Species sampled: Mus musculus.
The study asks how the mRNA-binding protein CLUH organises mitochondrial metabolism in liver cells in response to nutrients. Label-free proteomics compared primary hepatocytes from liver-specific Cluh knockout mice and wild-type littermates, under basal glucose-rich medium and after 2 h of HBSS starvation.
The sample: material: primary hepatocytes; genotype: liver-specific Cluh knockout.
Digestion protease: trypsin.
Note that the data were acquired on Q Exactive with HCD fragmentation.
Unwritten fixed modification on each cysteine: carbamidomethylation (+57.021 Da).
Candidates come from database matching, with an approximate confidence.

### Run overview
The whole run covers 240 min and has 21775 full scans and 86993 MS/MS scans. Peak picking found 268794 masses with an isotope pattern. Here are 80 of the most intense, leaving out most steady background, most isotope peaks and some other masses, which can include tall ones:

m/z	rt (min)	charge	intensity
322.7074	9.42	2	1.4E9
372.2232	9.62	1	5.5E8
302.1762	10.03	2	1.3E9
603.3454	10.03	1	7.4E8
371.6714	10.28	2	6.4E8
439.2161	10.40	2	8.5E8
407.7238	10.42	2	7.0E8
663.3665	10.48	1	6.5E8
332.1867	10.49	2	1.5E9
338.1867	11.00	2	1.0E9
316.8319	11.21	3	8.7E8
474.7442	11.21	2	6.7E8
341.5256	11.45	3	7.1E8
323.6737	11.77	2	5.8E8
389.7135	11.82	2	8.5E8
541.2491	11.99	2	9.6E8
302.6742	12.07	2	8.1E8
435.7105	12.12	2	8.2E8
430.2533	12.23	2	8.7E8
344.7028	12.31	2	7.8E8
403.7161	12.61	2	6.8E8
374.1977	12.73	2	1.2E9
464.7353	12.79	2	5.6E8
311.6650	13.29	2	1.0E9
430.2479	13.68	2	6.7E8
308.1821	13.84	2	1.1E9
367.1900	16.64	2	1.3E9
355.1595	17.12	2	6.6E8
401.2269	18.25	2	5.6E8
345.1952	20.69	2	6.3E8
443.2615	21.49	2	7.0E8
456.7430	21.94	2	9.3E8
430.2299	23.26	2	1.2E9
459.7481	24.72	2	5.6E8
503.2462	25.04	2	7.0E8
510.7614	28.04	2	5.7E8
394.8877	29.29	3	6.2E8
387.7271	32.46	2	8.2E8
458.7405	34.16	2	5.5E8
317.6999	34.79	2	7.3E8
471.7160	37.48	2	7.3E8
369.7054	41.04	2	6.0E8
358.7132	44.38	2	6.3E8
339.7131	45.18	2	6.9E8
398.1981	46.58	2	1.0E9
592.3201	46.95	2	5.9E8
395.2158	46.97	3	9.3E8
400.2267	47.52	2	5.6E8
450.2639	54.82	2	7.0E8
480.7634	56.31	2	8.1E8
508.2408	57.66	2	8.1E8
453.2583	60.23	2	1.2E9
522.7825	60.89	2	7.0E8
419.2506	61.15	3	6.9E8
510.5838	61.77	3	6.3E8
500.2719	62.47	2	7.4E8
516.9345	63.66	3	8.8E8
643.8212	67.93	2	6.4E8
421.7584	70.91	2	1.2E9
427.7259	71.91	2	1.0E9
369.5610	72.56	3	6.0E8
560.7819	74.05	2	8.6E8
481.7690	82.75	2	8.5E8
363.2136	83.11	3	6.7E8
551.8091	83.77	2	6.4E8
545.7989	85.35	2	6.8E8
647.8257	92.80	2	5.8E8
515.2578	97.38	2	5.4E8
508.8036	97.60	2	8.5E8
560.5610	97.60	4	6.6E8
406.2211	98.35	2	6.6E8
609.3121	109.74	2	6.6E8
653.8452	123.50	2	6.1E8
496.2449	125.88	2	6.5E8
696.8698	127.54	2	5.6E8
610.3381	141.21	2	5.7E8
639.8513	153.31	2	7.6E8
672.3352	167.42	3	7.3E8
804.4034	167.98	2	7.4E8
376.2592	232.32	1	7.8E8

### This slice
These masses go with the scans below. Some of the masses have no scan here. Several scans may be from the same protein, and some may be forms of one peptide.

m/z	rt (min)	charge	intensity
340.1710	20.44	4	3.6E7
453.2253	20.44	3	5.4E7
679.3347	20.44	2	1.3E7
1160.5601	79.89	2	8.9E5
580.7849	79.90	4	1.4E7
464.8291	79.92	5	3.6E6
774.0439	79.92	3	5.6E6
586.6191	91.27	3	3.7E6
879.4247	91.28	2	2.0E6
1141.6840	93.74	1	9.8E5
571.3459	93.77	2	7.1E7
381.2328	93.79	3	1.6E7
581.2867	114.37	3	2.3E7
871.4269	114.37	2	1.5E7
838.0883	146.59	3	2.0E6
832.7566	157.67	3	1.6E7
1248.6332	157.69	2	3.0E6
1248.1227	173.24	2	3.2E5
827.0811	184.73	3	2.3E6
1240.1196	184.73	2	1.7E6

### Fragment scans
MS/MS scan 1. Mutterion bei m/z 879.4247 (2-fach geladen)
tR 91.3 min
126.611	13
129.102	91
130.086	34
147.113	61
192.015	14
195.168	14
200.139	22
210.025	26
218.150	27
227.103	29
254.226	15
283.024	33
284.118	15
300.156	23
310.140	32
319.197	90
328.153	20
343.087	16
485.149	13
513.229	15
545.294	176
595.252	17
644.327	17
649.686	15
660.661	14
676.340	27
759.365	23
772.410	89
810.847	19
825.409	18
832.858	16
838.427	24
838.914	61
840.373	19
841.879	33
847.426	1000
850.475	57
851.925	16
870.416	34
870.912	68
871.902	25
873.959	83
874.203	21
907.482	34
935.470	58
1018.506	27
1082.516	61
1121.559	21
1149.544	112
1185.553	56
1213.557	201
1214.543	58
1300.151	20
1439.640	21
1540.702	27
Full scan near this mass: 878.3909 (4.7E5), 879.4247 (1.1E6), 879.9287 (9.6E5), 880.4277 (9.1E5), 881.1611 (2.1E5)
Peptide: RTQCILYM[+15.9949]MPETAK
Est. probability: 99%
Other candidates: n/a
From: Glycine N-acyltransferase-like protein (Gm4952, Q5FW57)
Matched peaks: [(129.102, "y1-H2O"), (130.086, "y1-NH3"), (147.113, "y1"), (200.139, "y2-H2O"), (218.150, "y2"), (310.140, "int. PET-H2O"), (319.197, "y3"), (328.153, "int. PET"), (545.294, "y5"), (676.340, "y6"), (772.410, "b6"), (847.426, "precursor-CH4SO^2"), (870.416, "precursor-H2O^2"), (870.912, "precursor-NH3^2"), (907.482, "a7"), (935.470, "b7"), (1082.516, "b8"), (1185.553, "a9"), (1213.557, "b9"), (1439.640, "b11"), (1540.702, "b12")]

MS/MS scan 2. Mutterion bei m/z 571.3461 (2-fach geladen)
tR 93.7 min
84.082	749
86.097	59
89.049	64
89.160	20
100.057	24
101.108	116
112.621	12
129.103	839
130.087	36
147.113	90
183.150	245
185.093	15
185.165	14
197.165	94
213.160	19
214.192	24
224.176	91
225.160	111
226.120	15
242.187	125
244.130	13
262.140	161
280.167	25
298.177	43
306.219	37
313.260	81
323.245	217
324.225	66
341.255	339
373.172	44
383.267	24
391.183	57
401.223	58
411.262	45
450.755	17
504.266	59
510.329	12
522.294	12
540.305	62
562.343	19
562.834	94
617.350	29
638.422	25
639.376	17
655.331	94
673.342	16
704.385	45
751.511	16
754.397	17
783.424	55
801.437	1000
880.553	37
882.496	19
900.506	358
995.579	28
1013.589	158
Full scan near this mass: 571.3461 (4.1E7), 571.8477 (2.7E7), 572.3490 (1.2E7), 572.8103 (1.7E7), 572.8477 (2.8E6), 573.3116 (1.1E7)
Peptide: KLVPSLLEDK
Est. probability: 99%
Other candidates: n/a
From: Glycine N-acyltransferase-like protein (Gm4952, Q5FW57)
Matched peaks: [(84.082, "immonium K-NH3"), (86.097, "immonium L/I"), (101.108, "a1"), (129.103, "y1-H2O"), (130.087, "y1-NH3"), (147.113, "y1"), (185.093, "int. PS"), (185.165, "int. LV-CO"), (213.160, "int. LV"), (214.192, "a2"), (224.176, "b2-H2O"), (225.160, "b2-NH3"), (242.187, "b2"), (244.130, "y2-H2O"), (262.140, "y2"), (280.167, "int. PSL-H2O"), (298.177, "int. PSL"), (313.260, "a3"), (323.245, "b3-H2O"), (324.225, "b3-NH3"), (341.255, "b3"), (373.172, "y3-H2O"), (391.183, "y3"), (401.223, "y7^2"), (411.262, "int. PSLL"), (450.755, "y8^2"), (504.266, "y4"), (540.305, "int. PSLLE"), (562.343, "precursor-H2O^2"), (562.834, "precursor-NH3^2"), (617.350, "y5"), (638.422, "b6"), (655.331, "int. PSLLED"), (704.385, "y6"), (751.511, "b7"), (783.424, "y7-H2O"), (801.437, "y7"), (880.553, "b8"), (882.496, "y8-H2O"), (900.506, "y8"), (995.579, "b9"), (1013.589, "y9")]

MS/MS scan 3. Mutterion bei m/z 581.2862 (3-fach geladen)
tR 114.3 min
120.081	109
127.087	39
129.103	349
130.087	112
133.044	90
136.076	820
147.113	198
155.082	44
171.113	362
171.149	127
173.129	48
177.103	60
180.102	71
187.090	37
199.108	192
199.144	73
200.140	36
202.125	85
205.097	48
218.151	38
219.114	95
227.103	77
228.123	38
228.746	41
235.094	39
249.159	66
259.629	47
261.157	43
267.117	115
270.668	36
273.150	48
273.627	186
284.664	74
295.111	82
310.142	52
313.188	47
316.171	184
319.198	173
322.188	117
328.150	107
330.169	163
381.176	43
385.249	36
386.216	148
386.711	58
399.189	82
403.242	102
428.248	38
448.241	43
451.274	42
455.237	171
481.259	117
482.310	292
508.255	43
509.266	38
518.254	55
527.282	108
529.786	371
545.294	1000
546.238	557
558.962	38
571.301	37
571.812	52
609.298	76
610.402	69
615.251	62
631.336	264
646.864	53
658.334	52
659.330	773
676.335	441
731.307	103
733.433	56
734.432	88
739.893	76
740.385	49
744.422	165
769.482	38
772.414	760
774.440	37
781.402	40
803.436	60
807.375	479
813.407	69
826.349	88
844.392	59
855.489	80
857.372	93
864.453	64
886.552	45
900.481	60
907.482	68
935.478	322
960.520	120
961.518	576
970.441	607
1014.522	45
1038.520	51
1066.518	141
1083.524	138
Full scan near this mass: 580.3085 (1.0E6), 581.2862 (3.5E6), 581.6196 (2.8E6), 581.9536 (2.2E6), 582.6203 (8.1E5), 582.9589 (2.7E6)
Against scan 1, the neutral mass is about 16.00 Da lighter. Shared peaks include scan 1's b6, b7, y1, y2, y3, y5 and y6. Moved by the same mass: scan 1's b8 to 1066.518.
Peptide: RTQCILYMMPETAK
Est. probability: 99%
Other candidates: n/a
From: Glycine N-acyltransferase-like protein (Gm4952, Q5FW57)
Matched peaks: [(129.103, "y1-H2O"), (130.087, "y1-NH3"), (133.044, "immonium C(cam)"), (136.076, "immonium Y"), (147.113, "y1"), (199.108, "int. PE-CO"), (200.140, "y2-H2O"), (218.151, "y2"), (227.103, "int. PE"), (267.117, "int. YM-CO"), (273.150, "y5^2"), (273.627, "b4^2"), (295.111, "int. YM"), (310.142, "int. PET-H2O"), (319.198, "y3"), (328.150, "int. PET"), (330.169, "b5^2"), (386.216, "b3"), (386.711, "b6^2"), (399.189, "int. PETA"), (448.241, "y4"), (527.282, "y5-H2O"), (545.294, "y5"), (631.336, "a5"), (659.330, "b5"), (676.335, "y6"), (744.422, "a6"), (772.414, "b6"), (807.375, "y7"), (907.482, "a7"), (935.478, "b7"), (970.441, "y8"), (1038.520, "a8"), (1066.518, "b8"), (1083.524, "y9")]

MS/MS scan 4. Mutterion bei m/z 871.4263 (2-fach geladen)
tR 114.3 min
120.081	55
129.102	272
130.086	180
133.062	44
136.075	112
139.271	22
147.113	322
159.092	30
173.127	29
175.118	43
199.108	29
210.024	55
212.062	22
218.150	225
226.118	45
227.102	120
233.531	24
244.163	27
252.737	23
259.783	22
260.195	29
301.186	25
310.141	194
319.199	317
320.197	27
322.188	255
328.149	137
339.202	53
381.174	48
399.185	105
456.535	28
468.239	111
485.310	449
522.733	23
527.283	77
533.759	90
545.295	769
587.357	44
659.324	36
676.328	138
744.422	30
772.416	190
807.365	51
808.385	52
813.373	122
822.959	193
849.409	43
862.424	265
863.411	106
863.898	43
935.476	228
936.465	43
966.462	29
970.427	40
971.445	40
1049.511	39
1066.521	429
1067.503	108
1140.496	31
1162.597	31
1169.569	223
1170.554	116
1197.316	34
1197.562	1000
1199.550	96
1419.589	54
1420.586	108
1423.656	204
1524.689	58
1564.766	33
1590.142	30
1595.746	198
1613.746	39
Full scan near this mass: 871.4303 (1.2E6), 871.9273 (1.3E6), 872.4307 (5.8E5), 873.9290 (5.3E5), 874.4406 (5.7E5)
The same neutral mass as scan 3, in a different charge state and at about the same time. The peaks in common include that scan's b8, y1, y2, y3, y5, y6, y7 and y8.
Peptide: RTQCILYMMPETAK
Est. probability: 99%
Other candidates: n/a
From: Glycine N-acyltransferase-like protein (Gm4952, Q5FW57)
Matched peaks: [(129.102, "y1-H2O"), (130.086, "y1-NH3"), (136.075, "immonium Y"), (147.113, "y1"), (199.108, "int. PE-CO"), (218.150, "y2"), (227.102, "int. PE"), (301.186, "y3-H2O"), (310.141, "int. PET-H2O"), (319.199, "y3"), (328.149, "int. PET"), (399.185, "int. PETA"), (468.239, "b7^2"), (527.283, "y5-H2O"), (533.759, "b8^2"), (545.295, "y5"), (659.324, "b5"), (676.328, "y6"), (744.422, "a6"), (772.416, "b6"), (807.365, "y7"), (862.424, "precursor-H2O^2"), (935.476, "b7"), (970.427, "y8"), (1049.511, "b8-NH3"), (1066.521, "b8"), (1169.569, "a9"), (1197.562, "b9"), (1423.656, "b11"), (1524.689, "b12"), (1595.746, "b13")]

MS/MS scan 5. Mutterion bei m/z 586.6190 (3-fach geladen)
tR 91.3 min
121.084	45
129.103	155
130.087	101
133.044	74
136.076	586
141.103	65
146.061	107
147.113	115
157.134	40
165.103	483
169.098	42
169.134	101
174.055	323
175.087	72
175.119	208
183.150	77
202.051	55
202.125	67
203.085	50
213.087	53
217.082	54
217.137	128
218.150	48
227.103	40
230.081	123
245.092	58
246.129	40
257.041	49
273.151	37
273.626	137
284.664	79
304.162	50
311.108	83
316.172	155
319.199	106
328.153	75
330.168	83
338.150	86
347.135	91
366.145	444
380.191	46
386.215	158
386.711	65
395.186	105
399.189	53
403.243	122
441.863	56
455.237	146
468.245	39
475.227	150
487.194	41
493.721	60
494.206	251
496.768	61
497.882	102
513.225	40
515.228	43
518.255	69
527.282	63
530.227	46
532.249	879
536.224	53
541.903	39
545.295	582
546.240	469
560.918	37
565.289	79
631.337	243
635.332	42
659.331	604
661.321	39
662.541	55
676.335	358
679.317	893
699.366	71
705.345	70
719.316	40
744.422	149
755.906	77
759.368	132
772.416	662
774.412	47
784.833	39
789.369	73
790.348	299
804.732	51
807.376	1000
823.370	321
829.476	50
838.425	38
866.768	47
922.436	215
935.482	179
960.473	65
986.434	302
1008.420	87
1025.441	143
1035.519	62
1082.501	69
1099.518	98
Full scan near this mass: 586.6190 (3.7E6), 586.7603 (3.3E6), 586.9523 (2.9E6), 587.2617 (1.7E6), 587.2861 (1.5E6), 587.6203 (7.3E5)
Same neutral mass as scan 1, at another charge and at about the same time. The peaks in common include scan 1's b6, b7, y1, y2, y3, y5 and y6.
Peptide: RTQCILYM[+15.9949]MPETAK
Est. probability: 99%
Other candidates: n/a
From: Glycine N-acyltransferase-like protein (Gm4952, Q5FW57)
Matched peaks: [(129.103, "y1-H2O"), (130.087, "y1-NH3"), (133.044, "immonium C(cam)"), (136.076, "immonium Y"), (147.113, "y1"), (218.150, "y2"), (273.151, "y5^2"), (273.626, "b4^2"), (319.199, "y3"), (328.153, "int. PET"), (330.168, "b5^2"), (386.215, "b3"), (386.711, "b6^2"), (399.189, "int. PETA"), (468.245, "b7^2"), (493.721, "y8^2"), (527.282, "y5-H2O"), (545.295, "y5"), (565.289, "precursor-CH4SO^3"), (631.337, "a5"), (659.331, "b5"), (676.335, "y6"), (744.422, "a6"), (759.368, "y7-CH4SO"), (772.416, "b6"), (823.370, "y7"), (922.436, "y8-CH4SO"), (935.482, "b7"), (986.434, "y8"), (1035.519, "y9-CH4SO"), (1099.518, "y9")]

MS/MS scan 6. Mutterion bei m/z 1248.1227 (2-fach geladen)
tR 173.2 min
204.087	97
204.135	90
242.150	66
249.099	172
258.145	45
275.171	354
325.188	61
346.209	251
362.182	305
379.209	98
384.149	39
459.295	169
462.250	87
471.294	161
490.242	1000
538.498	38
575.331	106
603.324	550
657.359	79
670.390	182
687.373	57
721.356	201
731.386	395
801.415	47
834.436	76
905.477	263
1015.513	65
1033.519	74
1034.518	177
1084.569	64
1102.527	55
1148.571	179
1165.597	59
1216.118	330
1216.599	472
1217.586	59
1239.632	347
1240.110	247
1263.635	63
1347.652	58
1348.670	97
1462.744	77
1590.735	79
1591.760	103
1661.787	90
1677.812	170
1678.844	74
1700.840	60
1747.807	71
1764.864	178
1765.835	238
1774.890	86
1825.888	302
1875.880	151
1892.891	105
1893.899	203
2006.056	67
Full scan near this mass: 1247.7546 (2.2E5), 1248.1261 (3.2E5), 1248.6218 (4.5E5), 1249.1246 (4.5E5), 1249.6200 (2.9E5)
Peptide: [-17.0265]-QHLQIQSSQSNLNEAIM[+15.9949]DLAAGK
Est. probability: 90%
Other candidates: n/a
From: Glycine N-acyltransferase-like protein (Gm4952, Q5FW57)
Matched peaks: [(204.135, "y2"), (242.150, "int. LQ"), (249.099, "b2"), (258.145, "y3-NH3"), (275.171, "y3"), (346.209, "y4"), (362.182, "b3"), (379.209, "int. HLQ"), (459.295, "y5"), (462.250, "a4"), (490.242, "b4"), (575.331, "a5"), (603.324, "b5"), (657.359, "y7-CH4SO"), (721.356, "y7"), (731.386, "b6"), (834.436, "y8"), (905.477, "y9"), (1015.513, "b9-H2O"), (1033.519, "b9"), (1034.518, "y10"), (1084.569, "y11-CH4SO"), (1102.527, "b10-H2O"), (1148.571, "y11"), (1216.118, "precursor-CH4SO^2"), (1347.652, "b12"), (1462.744, "y14"), (1590.735, "b14"), (1661.787, "b15"), (1677.812, "y16"), (1700.840, "y17-CH4SO"), (1747.807, "y17-NH3"), (1764.864, "y17"), (1774.890, "b16"), (1875.880, "y18-NH3"), (1892.891, "y18"), (1893.899, "y18 13C")]

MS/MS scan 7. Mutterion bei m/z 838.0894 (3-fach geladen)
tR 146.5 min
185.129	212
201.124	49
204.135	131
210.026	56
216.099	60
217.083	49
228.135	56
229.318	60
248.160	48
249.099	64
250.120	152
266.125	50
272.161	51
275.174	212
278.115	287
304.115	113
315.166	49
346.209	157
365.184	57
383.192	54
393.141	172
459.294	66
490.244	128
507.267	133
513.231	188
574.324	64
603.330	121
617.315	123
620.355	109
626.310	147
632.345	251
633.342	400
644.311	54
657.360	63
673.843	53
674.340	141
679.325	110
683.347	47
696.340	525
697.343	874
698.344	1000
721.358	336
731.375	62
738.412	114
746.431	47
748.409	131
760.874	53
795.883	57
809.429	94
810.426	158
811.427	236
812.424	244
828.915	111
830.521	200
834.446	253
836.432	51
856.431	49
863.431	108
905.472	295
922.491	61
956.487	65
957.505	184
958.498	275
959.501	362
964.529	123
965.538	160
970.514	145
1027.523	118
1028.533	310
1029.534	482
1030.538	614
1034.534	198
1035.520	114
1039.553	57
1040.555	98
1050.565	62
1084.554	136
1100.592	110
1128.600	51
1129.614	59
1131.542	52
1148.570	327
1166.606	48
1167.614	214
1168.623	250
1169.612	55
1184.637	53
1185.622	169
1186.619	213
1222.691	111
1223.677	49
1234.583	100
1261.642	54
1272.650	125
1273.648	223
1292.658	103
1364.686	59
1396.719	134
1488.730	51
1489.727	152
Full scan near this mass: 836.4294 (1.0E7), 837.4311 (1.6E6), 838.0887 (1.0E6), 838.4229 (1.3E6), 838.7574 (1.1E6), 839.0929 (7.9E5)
Relative to scan 6, this peptide measures about 17.02 Da heavier. Recurring here: scan 6's y3, y4, y5, y7, y8, y9, y10 and y11. Moved by the same mass: scan 6's b4 to 507.267, b5 to 620.355, b6 to 748.409, b12 to 1364.686.
Peptide: QHLQIQSSQSNLNEAIM[+15.9949]DLAAGK
Est. probability: 99%
Other candidates: n/a
From: Glycine N-acyltransferase-like protein (Gm4952, Q5FW57)
Matched peaks: [(204.135, "y2"), (249.099, "b2-NH3"), (266.125, "b2"), (275.174, "y3"), (315.166, "int. SNL"), (346.209, "y4"), (459.294, "y5"), (490.244, "b4-NH3"), (507.267, "b4"), (574.324, "y6"), (603.330, "b5-NH3"), (620.355, "b5"), (626.310, "b11^2"), (657.360, "y7-CH4SO"), (673.843, "b12-H2O^2"), (674.340, "b12-NH3^2"), (721.358, "y7"), (731.375, "b6-NH3"), (748.409, "b6"), (795.883, "y15^2"), (834.446, "y8"), (905.472, "y9"), (922.491, "b8"), (1034.534, "y10"), (1131.542, "y11-NH3"), (1148.570, "y11"), (1234.583, "b11-NH3"), (1261.642, "y12"), (1364.686, "b12")]

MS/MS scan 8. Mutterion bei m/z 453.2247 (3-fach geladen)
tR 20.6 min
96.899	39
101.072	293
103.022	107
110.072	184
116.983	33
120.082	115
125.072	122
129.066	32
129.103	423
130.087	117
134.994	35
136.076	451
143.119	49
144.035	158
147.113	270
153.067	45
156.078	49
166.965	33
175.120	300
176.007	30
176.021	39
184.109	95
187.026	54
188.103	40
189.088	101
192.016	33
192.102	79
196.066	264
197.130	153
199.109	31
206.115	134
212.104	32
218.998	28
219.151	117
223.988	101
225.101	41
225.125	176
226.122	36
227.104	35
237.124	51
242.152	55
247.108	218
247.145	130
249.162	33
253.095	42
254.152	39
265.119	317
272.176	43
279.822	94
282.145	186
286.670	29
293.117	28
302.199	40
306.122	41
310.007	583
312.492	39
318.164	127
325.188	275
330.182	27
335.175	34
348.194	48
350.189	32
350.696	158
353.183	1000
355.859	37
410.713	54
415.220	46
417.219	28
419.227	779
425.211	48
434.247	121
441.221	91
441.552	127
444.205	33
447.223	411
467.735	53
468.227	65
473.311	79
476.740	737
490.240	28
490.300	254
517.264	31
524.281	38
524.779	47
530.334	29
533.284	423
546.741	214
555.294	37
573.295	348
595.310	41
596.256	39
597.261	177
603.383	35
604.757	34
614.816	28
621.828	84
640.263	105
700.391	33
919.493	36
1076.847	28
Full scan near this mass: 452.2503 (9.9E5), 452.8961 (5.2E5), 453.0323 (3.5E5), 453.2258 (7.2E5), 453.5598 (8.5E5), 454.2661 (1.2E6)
Peptide: EYLDHQSGRPR
Est. probability: 99%
Other candidates: n/a
From: Glycine N-acyltransferase-like protein (Gm4952, Q5FW57)
Matched peaks: [(101.072, "immonium Q"), (110.072, "immonium H"), (136.076, "immonium Y"), (175.120, "y1"), (265.119, "a2"), (272.176, "y2"), (286.670, "y5^2"), (293.117, "b2"), (318.164, "y8^3"), (350.696, "y6^2"), (355.859, "y9^3"), (410.713, "y7-NH3^2"), (419.227, "y7^2"), (447.223, "precursor-H2O^3"), (467.735, "y8-H2O^2"), (468.227, "y8-NH3^2"), (476.740, "y8^2"), (524.281, "y9-H2O^2"), (524.779, "y9-H2O^2 13C"), (533.284, "y9^2"), (555.294, "y5-NH3"), (614.816, "y10^2"), (700.391, "y6")]

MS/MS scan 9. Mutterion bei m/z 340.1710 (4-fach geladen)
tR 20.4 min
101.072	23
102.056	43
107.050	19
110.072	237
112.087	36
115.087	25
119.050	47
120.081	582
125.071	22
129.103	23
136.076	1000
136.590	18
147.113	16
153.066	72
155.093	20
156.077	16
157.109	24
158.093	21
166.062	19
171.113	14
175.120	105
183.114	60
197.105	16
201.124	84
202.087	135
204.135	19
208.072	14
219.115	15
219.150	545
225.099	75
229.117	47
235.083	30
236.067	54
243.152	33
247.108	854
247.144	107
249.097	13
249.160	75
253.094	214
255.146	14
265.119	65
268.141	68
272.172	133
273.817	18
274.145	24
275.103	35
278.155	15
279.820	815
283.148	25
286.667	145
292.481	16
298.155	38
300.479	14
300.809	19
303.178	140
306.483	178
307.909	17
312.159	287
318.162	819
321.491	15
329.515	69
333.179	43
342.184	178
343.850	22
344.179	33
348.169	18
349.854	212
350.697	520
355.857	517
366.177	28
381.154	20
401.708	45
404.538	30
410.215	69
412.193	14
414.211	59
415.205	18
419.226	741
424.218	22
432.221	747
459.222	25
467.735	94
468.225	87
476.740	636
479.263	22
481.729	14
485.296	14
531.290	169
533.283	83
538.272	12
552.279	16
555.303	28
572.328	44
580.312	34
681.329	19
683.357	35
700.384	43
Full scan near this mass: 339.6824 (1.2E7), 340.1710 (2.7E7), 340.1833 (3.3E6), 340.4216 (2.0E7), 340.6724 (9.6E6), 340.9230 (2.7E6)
Same neutral mass as scan 8, in a different charge state and at about the same time. Shared peaks include scan 8's y5^2, y6, y6^2, y7^2, y8^2, y8^3, y9^2 and y9^3.
Peptide: EYLDHQSGRPR
Est. probability: 99%
Other candidates: n/a
From: Glycine N-acyltransferase-like protein (Gm4952, Q5FW57)
Matched peaks: [(101.072, "immonium Q"), (102.056, "a1"), (110.072, "immonium H"), (112.087, "immonium R-NH3"), (136.076, "immonium Y"), (136.590, "y2^2"), (157.109, "y1-H2O"), (158.093, "y1-NH3"), (175.120, "y1"), (201.124, "int. LD-CO"), (225.099, "int. DH-CO"), (229.117, "int. LD"), (243.152, "y4^2"), (253.094, "int. DH"), (255.146, "y2-NH3"), (265.119, "a2"), (272.172, "y2"), (275.103, "b2-H2O"), (278.155, "y5-NH3^2"), (279.820, "y7^3"), (286.667, "y5^2"), (307.909, "y10^4"), (318.162, "y8^3"), (342.184, "y6-NH3^2"), (350.697, "y6^2"), (355.857, "y9^3"), (366.177, "int. LDH"), (381.154, "int. DHQ"), (410.215, "y10^3"), (419.226, "y7^2"), (467.735, "y8-H2O^2"), (468.225, "y8-NH3^2"), (476.740, "y8^2"), (485.296, "y4"), (533.283, "y9^2"), (555.303, "y5-NH3"), (572.328, "y5"), (683.357, "y6-NH3"), (700.384, "y6")]

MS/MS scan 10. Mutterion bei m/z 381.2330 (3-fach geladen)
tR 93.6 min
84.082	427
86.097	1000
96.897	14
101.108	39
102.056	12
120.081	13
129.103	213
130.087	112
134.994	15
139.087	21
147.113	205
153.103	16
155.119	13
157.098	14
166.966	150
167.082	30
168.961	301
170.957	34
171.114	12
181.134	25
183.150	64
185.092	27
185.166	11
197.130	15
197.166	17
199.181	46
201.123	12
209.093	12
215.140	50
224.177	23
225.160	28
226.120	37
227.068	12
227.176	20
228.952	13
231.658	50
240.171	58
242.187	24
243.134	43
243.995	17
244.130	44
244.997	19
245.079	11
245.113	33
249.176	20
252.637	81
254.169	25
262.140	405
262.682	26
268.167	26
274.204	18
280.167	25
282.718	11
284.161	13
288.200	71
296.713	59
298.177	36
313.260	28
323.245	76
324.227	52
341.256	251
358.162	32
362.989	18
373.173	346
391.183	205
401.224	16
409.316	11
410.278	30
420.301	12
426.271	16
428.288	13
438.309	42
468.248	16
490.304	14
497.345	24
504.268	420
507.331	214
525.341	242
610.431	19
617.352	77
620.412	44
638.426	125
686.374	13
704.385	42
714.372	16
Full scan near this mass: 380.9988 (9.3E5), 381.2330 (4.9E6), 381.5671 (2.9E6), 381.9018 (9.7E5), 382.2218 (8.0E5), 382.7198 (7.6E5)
The same neutral mass as scan 2, at another charge and at about the same time. Recurring here: that scan's b6, y1, y2, y3, y4, y5, y6 and y7^2.
Peptide: KLVPSLLEDK
Est. probability: 99%
Other candidates: n/a
From: Glycine N-acyltransferase-like protein (Gm4952, Q5FW57)
Matched peaks: [(84.082, "immonium K-NH3"), (86.097, "immonium L/I"), (101.108, "a1"), (102.056, "immonium E"), (129.103, "y1-H2O"), (130.087, "y1-NH3"), (147.113, "y1"), (157.098, "int. PS-CO"), (167.082, "int. PS-H2O"), (185.092, "int. PS"), (197.130, "int. VP"), (199.181, "int. LL-CO"), (201.123, "int. SL"), (215.140, "int. LE-CO"), (224.177, "b2-H2O"), (225.160, "b2-NH3"), (227.068, "int. ED-H2O"), (227.176, "int. LL"), (242.187, "b2"), (243.134, "int. LE"), (244.130, "y2-H2O"), (245.079, "int. ED"), (245.113, "y2-NH3"), (252.637, "y4^2"), (254.169, "b5-H2O^2"), (262.140, "y2"), (280.167, "int. PSL-H2O"), (284.161, "int. VPS"), (298.177, "int. PSL"), (313.260, "a3"), (323.245, "b3-H2O"), (324.227, "b3-NH3"), (341.256, "b3"), (358.162, "int. LED"), (373.173, "y3-H2O"), (391.183, "y3"), (401.224, "y7^2"), (420.301, "b4-H2O"), (438.309, "b4"), (497.345, "a5"), (504.268, "y4"), (507.331, "b5-H2O"), (525.341, "b5"), (610.431, "a6"), (617.352, "y5"), (620.412, "b6-H2O"), (638.426, "b6"), (686.374, "y6-H2O"), (704.385, "y6")]

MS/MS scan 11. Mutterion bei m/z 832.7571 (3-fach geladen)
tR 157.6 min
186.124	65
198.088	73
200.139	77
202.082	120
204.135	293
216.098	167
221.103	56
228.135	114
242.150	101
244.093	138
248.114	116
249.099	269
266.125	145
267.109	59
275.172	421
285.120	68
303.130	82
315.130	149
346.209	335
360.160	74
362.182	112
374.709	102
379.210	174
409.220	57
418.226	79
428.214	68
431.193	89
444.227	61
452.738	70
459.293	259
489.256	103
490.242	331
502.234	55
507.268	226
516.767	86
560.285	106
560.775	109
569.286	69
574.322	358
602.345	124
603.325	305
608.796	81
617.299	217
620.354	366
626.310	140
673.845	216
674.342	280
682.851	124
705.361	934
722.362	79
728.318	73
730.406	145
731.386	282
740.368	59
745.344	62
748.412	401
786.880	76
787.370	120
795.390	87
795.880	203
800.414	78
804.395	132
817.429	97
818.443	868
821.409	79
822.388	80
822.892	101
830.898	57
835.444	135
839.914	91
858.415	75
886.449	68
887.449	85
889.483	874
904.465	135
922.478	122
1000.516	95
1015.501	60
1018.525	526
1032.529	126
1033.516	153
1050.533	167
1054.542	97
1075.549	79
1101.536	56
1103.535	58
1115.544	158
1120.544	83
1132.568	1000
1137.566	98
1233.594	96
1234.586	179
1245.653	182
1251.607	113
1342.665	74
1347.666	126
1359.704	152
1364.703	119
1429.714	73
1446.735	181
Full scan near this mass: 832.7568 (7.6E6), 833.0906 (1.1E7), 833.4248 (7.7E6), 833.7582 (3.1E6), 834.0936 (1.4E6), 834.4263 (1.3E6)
Compared with scan 7, the neutral mass is about 16.00 Da lighter. Recurring here: scan 7's b8, b11^2, b12, y2, y3, y4, y5 and y6. Moved by the same mass: that scan's y7 to 705.361, y8 to 818.443, y9 to 889.483, y10 to 1018.525, y11 to 1132.568.
Peptide: QHLQIQSSQSNLNEAIMDLAAGK
Est. probability: 99%
Other candidates: n/a
From: Glycine N-acyltransferase-like protein (Gm4952, Q5FW57)
Matched peaks: [(186.124, "y2-H2O"), (198.088, "int. QS-H2O"), (200.139, "int. NL-CO"), (202.082, "int. SN"), (204.135, "y2"), (216.098, "int. QS"), (228.135, "int. NL"), (242.150, "int. LQ"), (244.093, "int. NE"), (248.114, "b2-H2O"), (249.099, "b2-NH3"), (266.125, "b2"), (275.172, "y3"), (285.120, "int. QSS-H2O"), (303.130, "int. QSS"), (315.130, "int. NEA"), (346.209, "y4"), (360.160, "int. IMD"), (362.182, "b3-NH3"), (374.709, "b6^2"), (379.210, "b3"), (409.220, "b7-H2O^2"), (418.226, "b7^2"), (428.214, "int. LNEA"), (431.193, "int. AIMD"), (452.738, "b8-H2O^2"), (459.293, "y5"), (489.256, "b4-H2O"), (490.242, "b4-NH3"), (507.268, "b4"), (516.767, "b9-H2O^2"), (560.285, "b10-H2O^2"), (560.775, "b10-NH3^2"), (569.286, "b10^2"), (574.322, "y6"), (602.345, "b5-H2O"), (603.325, "b5-NH3"), (617.299, "b11-H2O^2"), (620.354, "b5"), (626.310, "b11^2"), (673.845, "b12-H2O^2"), (674.342, "b12-NH3^2"), (682.851, "b12^2"), (705.361, "y7"), (730.406, "b6-H2O"), (731.386, "b6-NH3"), (748.412, "b6"), (795.390, "b14-H2O^2"), (795.880, "b14-NH3^2"), (804.395, "b14^2"), (817.429, "b7-H2O"), (818.443, "y8"), (822.892, "y16-NH3^2"), (835.444, "b7"), (839.914, "b15^2"), (887.449, "b16-H2O^2"), (889.483, "y9"), (904.465, "b8-H2O"), (922.478, "b8"), (1000.516, "y10-H2O"), (1018.525, "y10"), (1032.529, "b9-H2O"), (1033.516, "b9-NH3"), (1050.533, "b9"), (1115.544, "y11-NH3"), (1120.544, "b10-NH3"), (1132.568, "y11"), (1137.566, "b10"), (1233.594, "b11-H2O"), (1234.586, "b11-NH3"), (1245.653, "y12"), (1251.607, "b11"), (1342.665, "y13-NH3"), (1347.666, "b12-NH3"), (1359.704, "y13"), (1364.703, "b12"), (1429.714, "y14-NH3"), (1446.735, "y14")]

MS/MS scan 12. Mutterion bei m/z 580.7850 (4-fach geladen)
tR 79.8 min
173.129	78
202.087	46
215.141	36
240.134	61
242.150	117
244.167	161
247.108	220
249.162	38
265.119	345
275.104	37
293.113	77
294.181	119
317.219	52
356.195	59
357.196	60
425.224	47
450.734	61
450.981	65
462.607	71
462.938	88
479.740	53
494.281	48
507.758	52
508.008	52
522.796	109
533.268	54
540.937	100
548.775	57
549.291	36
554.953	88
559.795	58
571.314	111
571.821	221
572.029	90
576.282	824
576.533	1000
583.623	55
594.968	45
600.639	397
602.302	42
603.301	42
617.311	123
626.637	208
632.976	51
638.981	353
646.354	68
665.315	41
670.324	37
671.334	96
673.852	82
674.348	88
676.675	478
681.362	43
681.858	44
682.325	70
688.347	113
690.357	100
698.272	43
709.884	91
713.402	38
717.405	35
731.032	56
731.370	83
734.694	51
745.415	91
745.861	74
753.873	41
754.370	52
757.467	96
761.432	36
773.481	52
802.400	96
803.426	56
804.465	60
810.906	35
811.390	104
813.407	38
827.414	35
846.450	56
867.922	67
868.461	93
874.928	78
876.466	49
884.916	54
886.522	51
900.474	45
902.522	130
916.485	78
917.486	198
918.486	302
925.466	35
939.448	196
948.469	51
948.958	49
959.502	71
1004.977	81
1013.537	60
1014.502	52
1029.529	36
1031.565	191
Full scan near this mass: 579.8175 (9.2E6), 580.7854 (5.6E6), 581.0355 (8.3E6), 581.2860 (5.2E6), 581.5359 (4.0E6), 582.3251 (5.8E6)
Compared with scan 9, the neutral mass is about 962.46 Da heavier. Moved by the same mass, divided by the ion's charge: scan 9's y7^3 to 600.639 (y15^3 here), y8^3 to 638.981 (y16^3 here), y9^2 to 1014.502 (y17^2 here), y9^3 to 676.675 (y17^3 here), y10^3 to 731.032 (y18^3 here).
Peptide: EYLDHQSGRPRAIDQEMFK
Est. probability: 95%
Other candidates: n/a
From: Glycine N-acyltransferase-like protein (Gm4952, Q5FW57)
Matched peaks: [(265.119, "a2"), (275.104, "b2-H2O"), (293.113, "b2"), (294.181, "y2"), (425.224, "y3"), (507.758, "y17^4"), (508.008, "y17^4 13C"), (554.953, "y14^3"), (576.282, "precursor-H2O^4"), (576.533, "precursor-NH3^4"), (600.639, "y15^3"), (638.981, "y16^3"), (670.324, "b11^2"), (676.675, "y17^3"), (682.325, "y5"), (731.032, "y18^3"), (731.370, "y18^3 13C"), (753.873, "b13-NH3^2"), (754.370, "b13-NH3^2 13C"), (810.906, "b14-H2O^2"), (811.390, "b14-NH3^2"), (874.928, "b15-H2O^2"), (939.448, "b16-H2O^2"), (948.469, "b16^2"), (948.958, "y16-H2O^2"), (1004.977, "b17-H2O^2"), (1014.502, "y17^2")]

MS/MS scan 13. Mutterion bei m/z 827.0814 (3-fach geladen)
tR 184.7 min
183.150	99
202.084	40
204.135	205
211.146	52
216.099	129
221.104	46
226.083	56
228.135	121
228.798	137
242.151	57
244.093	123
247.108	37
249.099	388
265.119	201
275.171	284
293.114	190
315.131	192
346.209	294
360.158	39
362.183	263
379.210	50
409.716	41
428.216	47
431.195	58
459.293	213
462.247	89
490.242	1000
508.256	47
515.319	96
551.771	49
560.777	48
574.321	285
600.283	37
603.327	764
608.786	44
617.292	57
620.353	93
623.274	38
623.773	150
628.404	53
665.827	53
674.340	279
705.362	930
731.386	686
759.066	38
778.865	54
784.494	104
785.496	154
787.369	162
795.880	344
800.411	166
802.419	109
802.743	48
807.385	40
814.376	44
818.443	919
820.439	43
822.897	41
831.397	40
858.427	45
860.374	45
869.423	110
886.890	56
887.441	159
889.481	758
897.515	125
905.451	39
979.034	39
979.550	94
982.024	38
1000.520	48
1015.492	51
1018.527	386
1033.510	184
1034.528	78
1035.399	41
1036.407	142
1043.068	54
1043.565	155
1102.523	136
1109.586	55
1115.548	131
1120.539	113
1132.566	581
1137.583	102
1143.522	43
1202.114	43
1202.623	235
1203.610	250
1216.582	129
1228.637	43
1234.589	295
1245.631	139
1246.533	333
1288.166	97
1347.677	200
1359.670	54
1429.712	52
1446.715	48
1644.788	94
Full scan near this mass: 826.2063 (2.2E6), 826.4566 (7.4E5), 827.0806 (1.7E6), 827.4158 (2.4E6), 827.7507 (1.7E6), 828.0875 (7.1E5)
Against scan 6, the neutral mass is about 16.01 Da lighter. Shared peaks include scan 6's b5, b6, b9, b12, y2, y3, y4 and y5. Moved by the same mass: that scan's y7 to 705.362, y8 to 818.443, y9 to 889.481, y10 to 1018.527, y11 to 1132.566.
Peptide: [-17.0265]-QHLQIQSSQSNLNEAIMDLAAGK
Est. probability: 99%
Other candidates: n/a
From: Glycine N-acyltransferase-like protein (Gm4952, Q5FW57)
Matched peaks: [(202.084, "int. SN"), (204.135, "y2"), (216.099, "int. QS"), (221.104, "a2"), (226.083, "int. NE-H2O"), (228.135, "int. NL"), (242.151, "int. LQ"), (244.093, "int. NE"), (249.099, "b2"), (275.171, "y3"), (315.131, "int. NEA"), (346.209, "y4"), (360.158, "int. IMD"), (362.183, "b3"), (379.210, "int. HLQ"), (409.716, "b7^2"), (428.216, "int. LNEA"), (431.195, "int. AIMD"), (459.293, "y5"), (462.247, "a4"), (490.242, "b4"), (508.256, "b9-H2O^2"), (551.771, "b10-H2O^2"), (560.777, "b10^2"), (574.321, "y6"), (603.327, "b5"), (608.786, "b11-H2O^2"), (665.827, "b12-NH3^2"), (674.340, "b12^2"), (705.362, "y7"), (731.386, "b6"), (787.369, "b14-NH3^2"), (795.880, "b14^2"), (800.411, "b7-H2O"), (818.443, "y8"), (822.897, "b15-NH3^2"), (831.397, "b15^2"), (887.441, "b8-H2O"), (889.481, "y9"), (905.451, "b8"), (1000.520, "y10-H2O"), (1015.492, "b9-H2O"), (1018.527, "y10"), (1033.510, "b9"), (1102.523, "b10-H2O"), (1115.548, "y11-NH3"), (1120.539, "b10"), (1132.566, "y11"), (1216.582, "b11-H2O"), (1228.637, "y12-NH3"), (1234.589, "b11"), (1347.677, "b12"), (1429.712, "y14-NH3"), (1446.715, "y14")]

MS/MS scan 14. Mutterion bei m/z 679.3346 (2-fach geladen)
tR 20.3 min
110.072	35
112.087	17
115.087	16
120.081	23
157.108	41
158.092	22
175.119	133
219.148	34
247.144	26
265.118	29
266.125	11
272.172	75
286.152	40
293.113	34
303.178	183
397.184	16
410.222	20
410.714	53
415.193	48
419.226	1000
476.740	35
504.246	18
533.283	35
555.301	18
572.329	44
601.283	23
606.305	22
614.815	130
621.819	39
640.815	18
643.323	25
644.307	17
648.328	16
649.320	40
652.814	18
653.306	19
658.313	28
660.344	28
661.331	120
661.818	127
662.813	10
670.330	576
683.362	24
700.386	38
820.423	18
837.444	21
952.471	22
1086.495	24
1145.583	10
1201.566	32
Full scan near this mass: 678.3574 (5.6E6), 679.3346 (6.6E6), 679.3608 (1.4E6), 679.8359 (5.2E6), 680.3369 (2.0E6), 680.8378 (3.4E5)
The same neutral mass as scan 9, in a different charge state and at about the same time. Recurring here: that scan's y1, y2, y5, y6, y7^2, y8^2 and y9^2.
Peptide: EYLDHQSGRPR
Est. probability: 99%
Other candidates: n/a
From: Glycine N-acyltransferase-like protein (Gm4952, Q5FW57)
Matched peaks: [(110.072, "immonium H"), (112.087, "immonium R-NH3"), (157.108, "y1-H2O"), (158.092, "y1-NH3"), (175.119, "y1"), (265.118, "a2"), (266.125, "int. HQ"), (272.172, "y2"), (293.113, "b2"), (410.222, "y7-H2O^2"), (410.714, "y7-NH3^2"), (419.226, "y7^2"), (476.740, "y8^2"), (533.283, "y9^2"), (555.301, "y5-NH3"), (572.329, "y5"), (606.305, "y10-NH3^2"), (614.815, "y10^2"), (670.330, "precursor-H2O^2"), (683.362, "y6-NH3"), (700.386, "y6"), (820.423, "y7-NH3"), (837.444, "y7"), (952.471, "y8"), (1086.495, "b9")]

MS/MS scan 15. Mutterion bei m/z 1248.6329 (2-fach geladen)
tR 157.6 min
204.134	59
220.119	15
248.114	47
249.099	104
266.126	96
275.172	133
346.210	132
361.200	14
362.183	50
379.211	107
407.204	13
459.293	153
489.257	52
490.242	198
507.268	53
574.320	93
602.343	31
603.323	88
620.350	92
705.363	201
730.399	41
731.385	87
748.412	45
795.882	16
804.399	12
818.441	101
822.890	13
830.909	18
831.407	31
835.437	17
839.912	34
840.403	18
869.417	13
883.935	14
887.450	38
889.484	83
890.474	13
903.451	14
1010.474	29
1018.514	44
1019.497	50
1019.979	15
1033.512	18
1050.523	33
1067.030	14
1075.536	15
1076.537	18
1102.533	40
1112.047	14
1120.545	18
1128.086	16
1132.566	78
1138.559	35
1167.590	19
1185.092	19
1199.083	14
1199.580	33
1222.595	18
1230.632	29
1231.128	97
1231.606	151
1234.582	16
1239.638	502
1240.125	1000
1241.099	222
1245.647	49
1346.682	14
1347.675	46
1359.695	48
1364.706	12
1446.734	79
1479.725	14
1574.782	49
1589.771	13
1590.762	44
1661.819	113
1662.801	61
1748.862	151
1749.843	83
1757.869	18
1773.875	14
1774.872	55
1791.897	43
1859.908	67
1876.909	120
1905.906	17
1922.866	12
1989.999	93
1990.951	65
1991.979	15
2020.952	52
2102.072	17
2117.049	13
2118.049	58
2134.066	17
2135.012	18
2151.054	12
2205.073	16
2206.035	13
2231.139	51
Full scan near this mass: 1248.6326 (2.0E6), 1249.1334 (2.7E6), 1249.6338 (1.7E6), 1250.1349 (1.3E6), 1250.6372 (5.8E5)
Same neutral mass as scan 11, in a different charge state and at about the same time. Recurring here: scan 11's y7, y8, y9, y10, y11, y12, y13 and y14.
Peptide: QHLQIQSSQSNLNEAIMDLAAGK
Est. probability: 99%
Other candidates: n/a
From: Glycine N-acyltransferase-like protein (Gm4952, Q5FW57)
Matched peaks: [(204.134, "y2"), (248.114, "b2-H2O"), (249.099, "b2-NH3"), (266.126, "b2"), (275.172, "y3"), (346.210, "y4"), (361.200, "b3-H2O"), (362.183, "b3-NH3"), (379.211, "b3"), (459.293, "y5"), (489.257, "b4-H2O"), (490.242, "b4-NH3"), (507.268, "b4"), (574.320, "y6"), (602.343, "b5-H2O"), (603.323, "b5-NH3"), (620.350, "b5"), (705.363, "y7"), (730.399, "b6-H2O"), (731.385, "b6-NH3"), (748.412, "b6"), (795.882, "b14-NH3^2"), (804.399, "b14^2"), (818.441, "y8"), (822.890, "y16-NH3^2"), (830.909, "b15-H2O^2"), (831.407, "y16^2"), (835.437, "b7"), (839.912, "b15^2"), (887.450, "b16-H2O^2"), (889.484, "y9"), (1010.474, "b18-H2O^2"), (1018.514, "y10"), (1019.497, "b18^2"), (1033.512, "b9-NH3"), (1050.523, "b9"), (1067.030, "b19-H2O^2"), (1102.533, "b20-H2O^2"), (1120.545, "b10-NH3"), (1132.566, "y11"), (1138.559, "b21-NH3^2"), (1234.582, "b11-NH3"), (1239.638, "precursor-H2O^2"), (1240.125, "precursor-NH3^2"), (1245.647, "y12"), (1346.682, "b12-H2O"), (1347.675, "b12-NH3"), (1359.695, "y13"), (1364.706, "b12"), (1446.734, "y14"), (1574.782, "y15"), (1589.771, "b14-H2O"), (1590.762, "b14-NH3"), (1661.819, "y16"), (1748.862, "y17"), (1773.875, "b16-H2O"), (1774.872, "b16-NH3"), (1791.897, "b16"), (1859.908, "y18-NH3"), (1876.909, "y18"), (1905.906, "b17-NH3"), (1989.999, "y19"), (2020.952, "b18-NH3"), (2118.049, "y20"), (2151.054, "b19"), (2205.073, "b20-NH3"), (2231.139, "y21")]

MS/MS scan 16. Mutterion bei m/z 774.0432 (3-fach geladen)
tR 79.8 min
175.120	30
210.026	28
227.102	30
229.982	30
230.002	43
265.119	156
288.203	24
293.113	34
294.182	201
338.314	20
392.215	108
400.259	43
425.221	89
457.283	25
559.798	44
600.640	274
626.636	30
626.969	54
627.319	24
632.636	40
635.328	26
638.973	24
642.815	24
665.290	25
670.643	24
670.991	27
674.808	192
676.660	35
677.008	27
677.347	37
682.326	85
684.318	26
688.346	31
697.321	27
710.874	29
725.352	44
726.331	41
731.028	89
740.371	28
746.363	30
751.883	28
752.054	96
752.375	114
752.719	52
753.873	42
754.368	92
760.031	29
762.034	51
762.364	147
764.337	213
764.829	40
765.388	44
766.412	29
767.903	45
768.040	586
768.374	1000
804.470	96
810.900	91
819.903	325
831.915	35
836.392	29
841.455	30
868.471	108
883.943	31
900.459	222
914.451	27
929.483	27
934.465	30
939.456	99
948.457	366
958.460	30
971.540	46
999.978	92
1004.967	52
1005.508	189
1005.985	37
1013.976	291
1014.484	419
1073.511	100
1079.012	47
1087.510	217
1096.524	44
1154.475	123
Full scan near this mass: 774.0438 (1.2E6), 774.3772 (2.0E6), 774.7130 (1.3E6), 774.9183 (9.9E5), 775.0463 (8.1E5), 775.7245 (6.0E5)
The same neutral mass as scan 12, in a different charge state and at about the same time. Shared peaks include that scan's b2, b16^2, y2, y3, y5 and y18^3.
Peptide: EYLDHQSGRPRAIDQEMFK
Est. probability: 99%
Other candidates: n/a
From: Glycine N-acyltransferase-like protein (Gm4952, Q5FW57)
Matched peaks: [(265.119, "a2"), (293.113, "b2"), (294.182, "y2"), (425.221, "y3"), (665.290, "y5-NH3"), (682.326, "y5"), (731.028, "y18^3"), (753.873, "b13-NH3^2"), (767.903, "y13^2"), (768.040, "precursor-H2O^3"), (768.374, "precursor-NH3^3"), (810.900, "b14-H2O^2"), (819.903, "b14^2"), (831.915, "y14^2"), (883.943, "b15^2"), (900.459, "y15^2"), (939.456, "b16-H2O^2"), (948.457, "b16^2"), (1004.967, "b17-H2O^2"), (1005.508, "y17-H2O^2"), (1005.985, "y17-NH3^2"), (1013.976, "b17^2"), (1014.484, "b17^2 13C"), (1079.012, "b18-NH3^2"), (1087.510, "b18^2")]

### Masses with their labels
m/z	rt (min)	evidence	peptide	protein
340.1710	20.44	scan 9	EYLDHQSGRPR	Gm4952
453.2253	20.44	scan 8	EYLDHQSGRPR	Gm4952
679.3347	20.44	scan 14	EYLDHQSGRPR	Gm4952
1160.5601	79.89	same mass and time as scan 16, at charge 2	EYLDHQSGRPRAIDQEMFK	Gm4952
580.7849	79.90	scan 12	EYLDHQSGRPRAIDQEMFK	Gm4952
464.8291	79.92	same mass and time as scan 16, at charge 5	EYLDHQSGRPRAIDQEMFK	Gm4952
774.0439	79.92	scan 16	EYLDHQSGRPRAIDQEMFK	Gm4952
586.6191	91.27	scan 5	RTQCILYM[+15.9949]MPETAK	Gm4952
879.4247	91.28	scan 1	RTQCILYM[+15.9949]MPETAK	Gm4952
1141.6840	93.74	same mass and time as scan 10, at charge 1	KLVPSLLEDK	Gm4952
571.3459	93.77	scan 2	KLVPSLLEDK	Gm4952
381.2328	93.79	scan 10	KLVPSLLEDK	Gm4952
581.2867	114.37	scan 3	RTQCILYMMPETAK	Gm4952
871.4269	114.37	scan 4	RTQCILYMMPETAK	Gm4952
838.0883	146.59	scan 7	QHLQIQSSQSNLNEAIM[+15.9949]DLAAGK	Gm4952
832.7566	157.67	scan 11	QHLQIQSSQSNLNEAIMDLAAGK	Gm4952
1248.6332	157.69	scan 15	QHLQIQSSQSNLNEAIMDLAAGK	Gm4952
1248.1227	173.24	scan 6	[-17.0265]-QHLQIQSSQSNLNEAIM[+15.9949]DLAAGK	Gm4952
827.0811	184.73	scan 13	[-17.0265]-QHLQIQSSQSNLNEAIMDLAAGK	Gm4952
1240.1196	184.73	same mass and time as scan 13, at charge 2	[-17.0265]-QHLQIQSSQSNLNEAIMDLAAGK	Gm4952

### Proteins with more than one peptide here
- Scans 1, 2, 3, 4, 5, 6, 7, 8, 9, 10, 11, 12, 13, 14, 15 and 16: 5 peptides of Glycine N-acyltransferase-like protein (Gm4952, Q5FW57). These scans cover residues 99-121 and 127-169 of its 296 residues.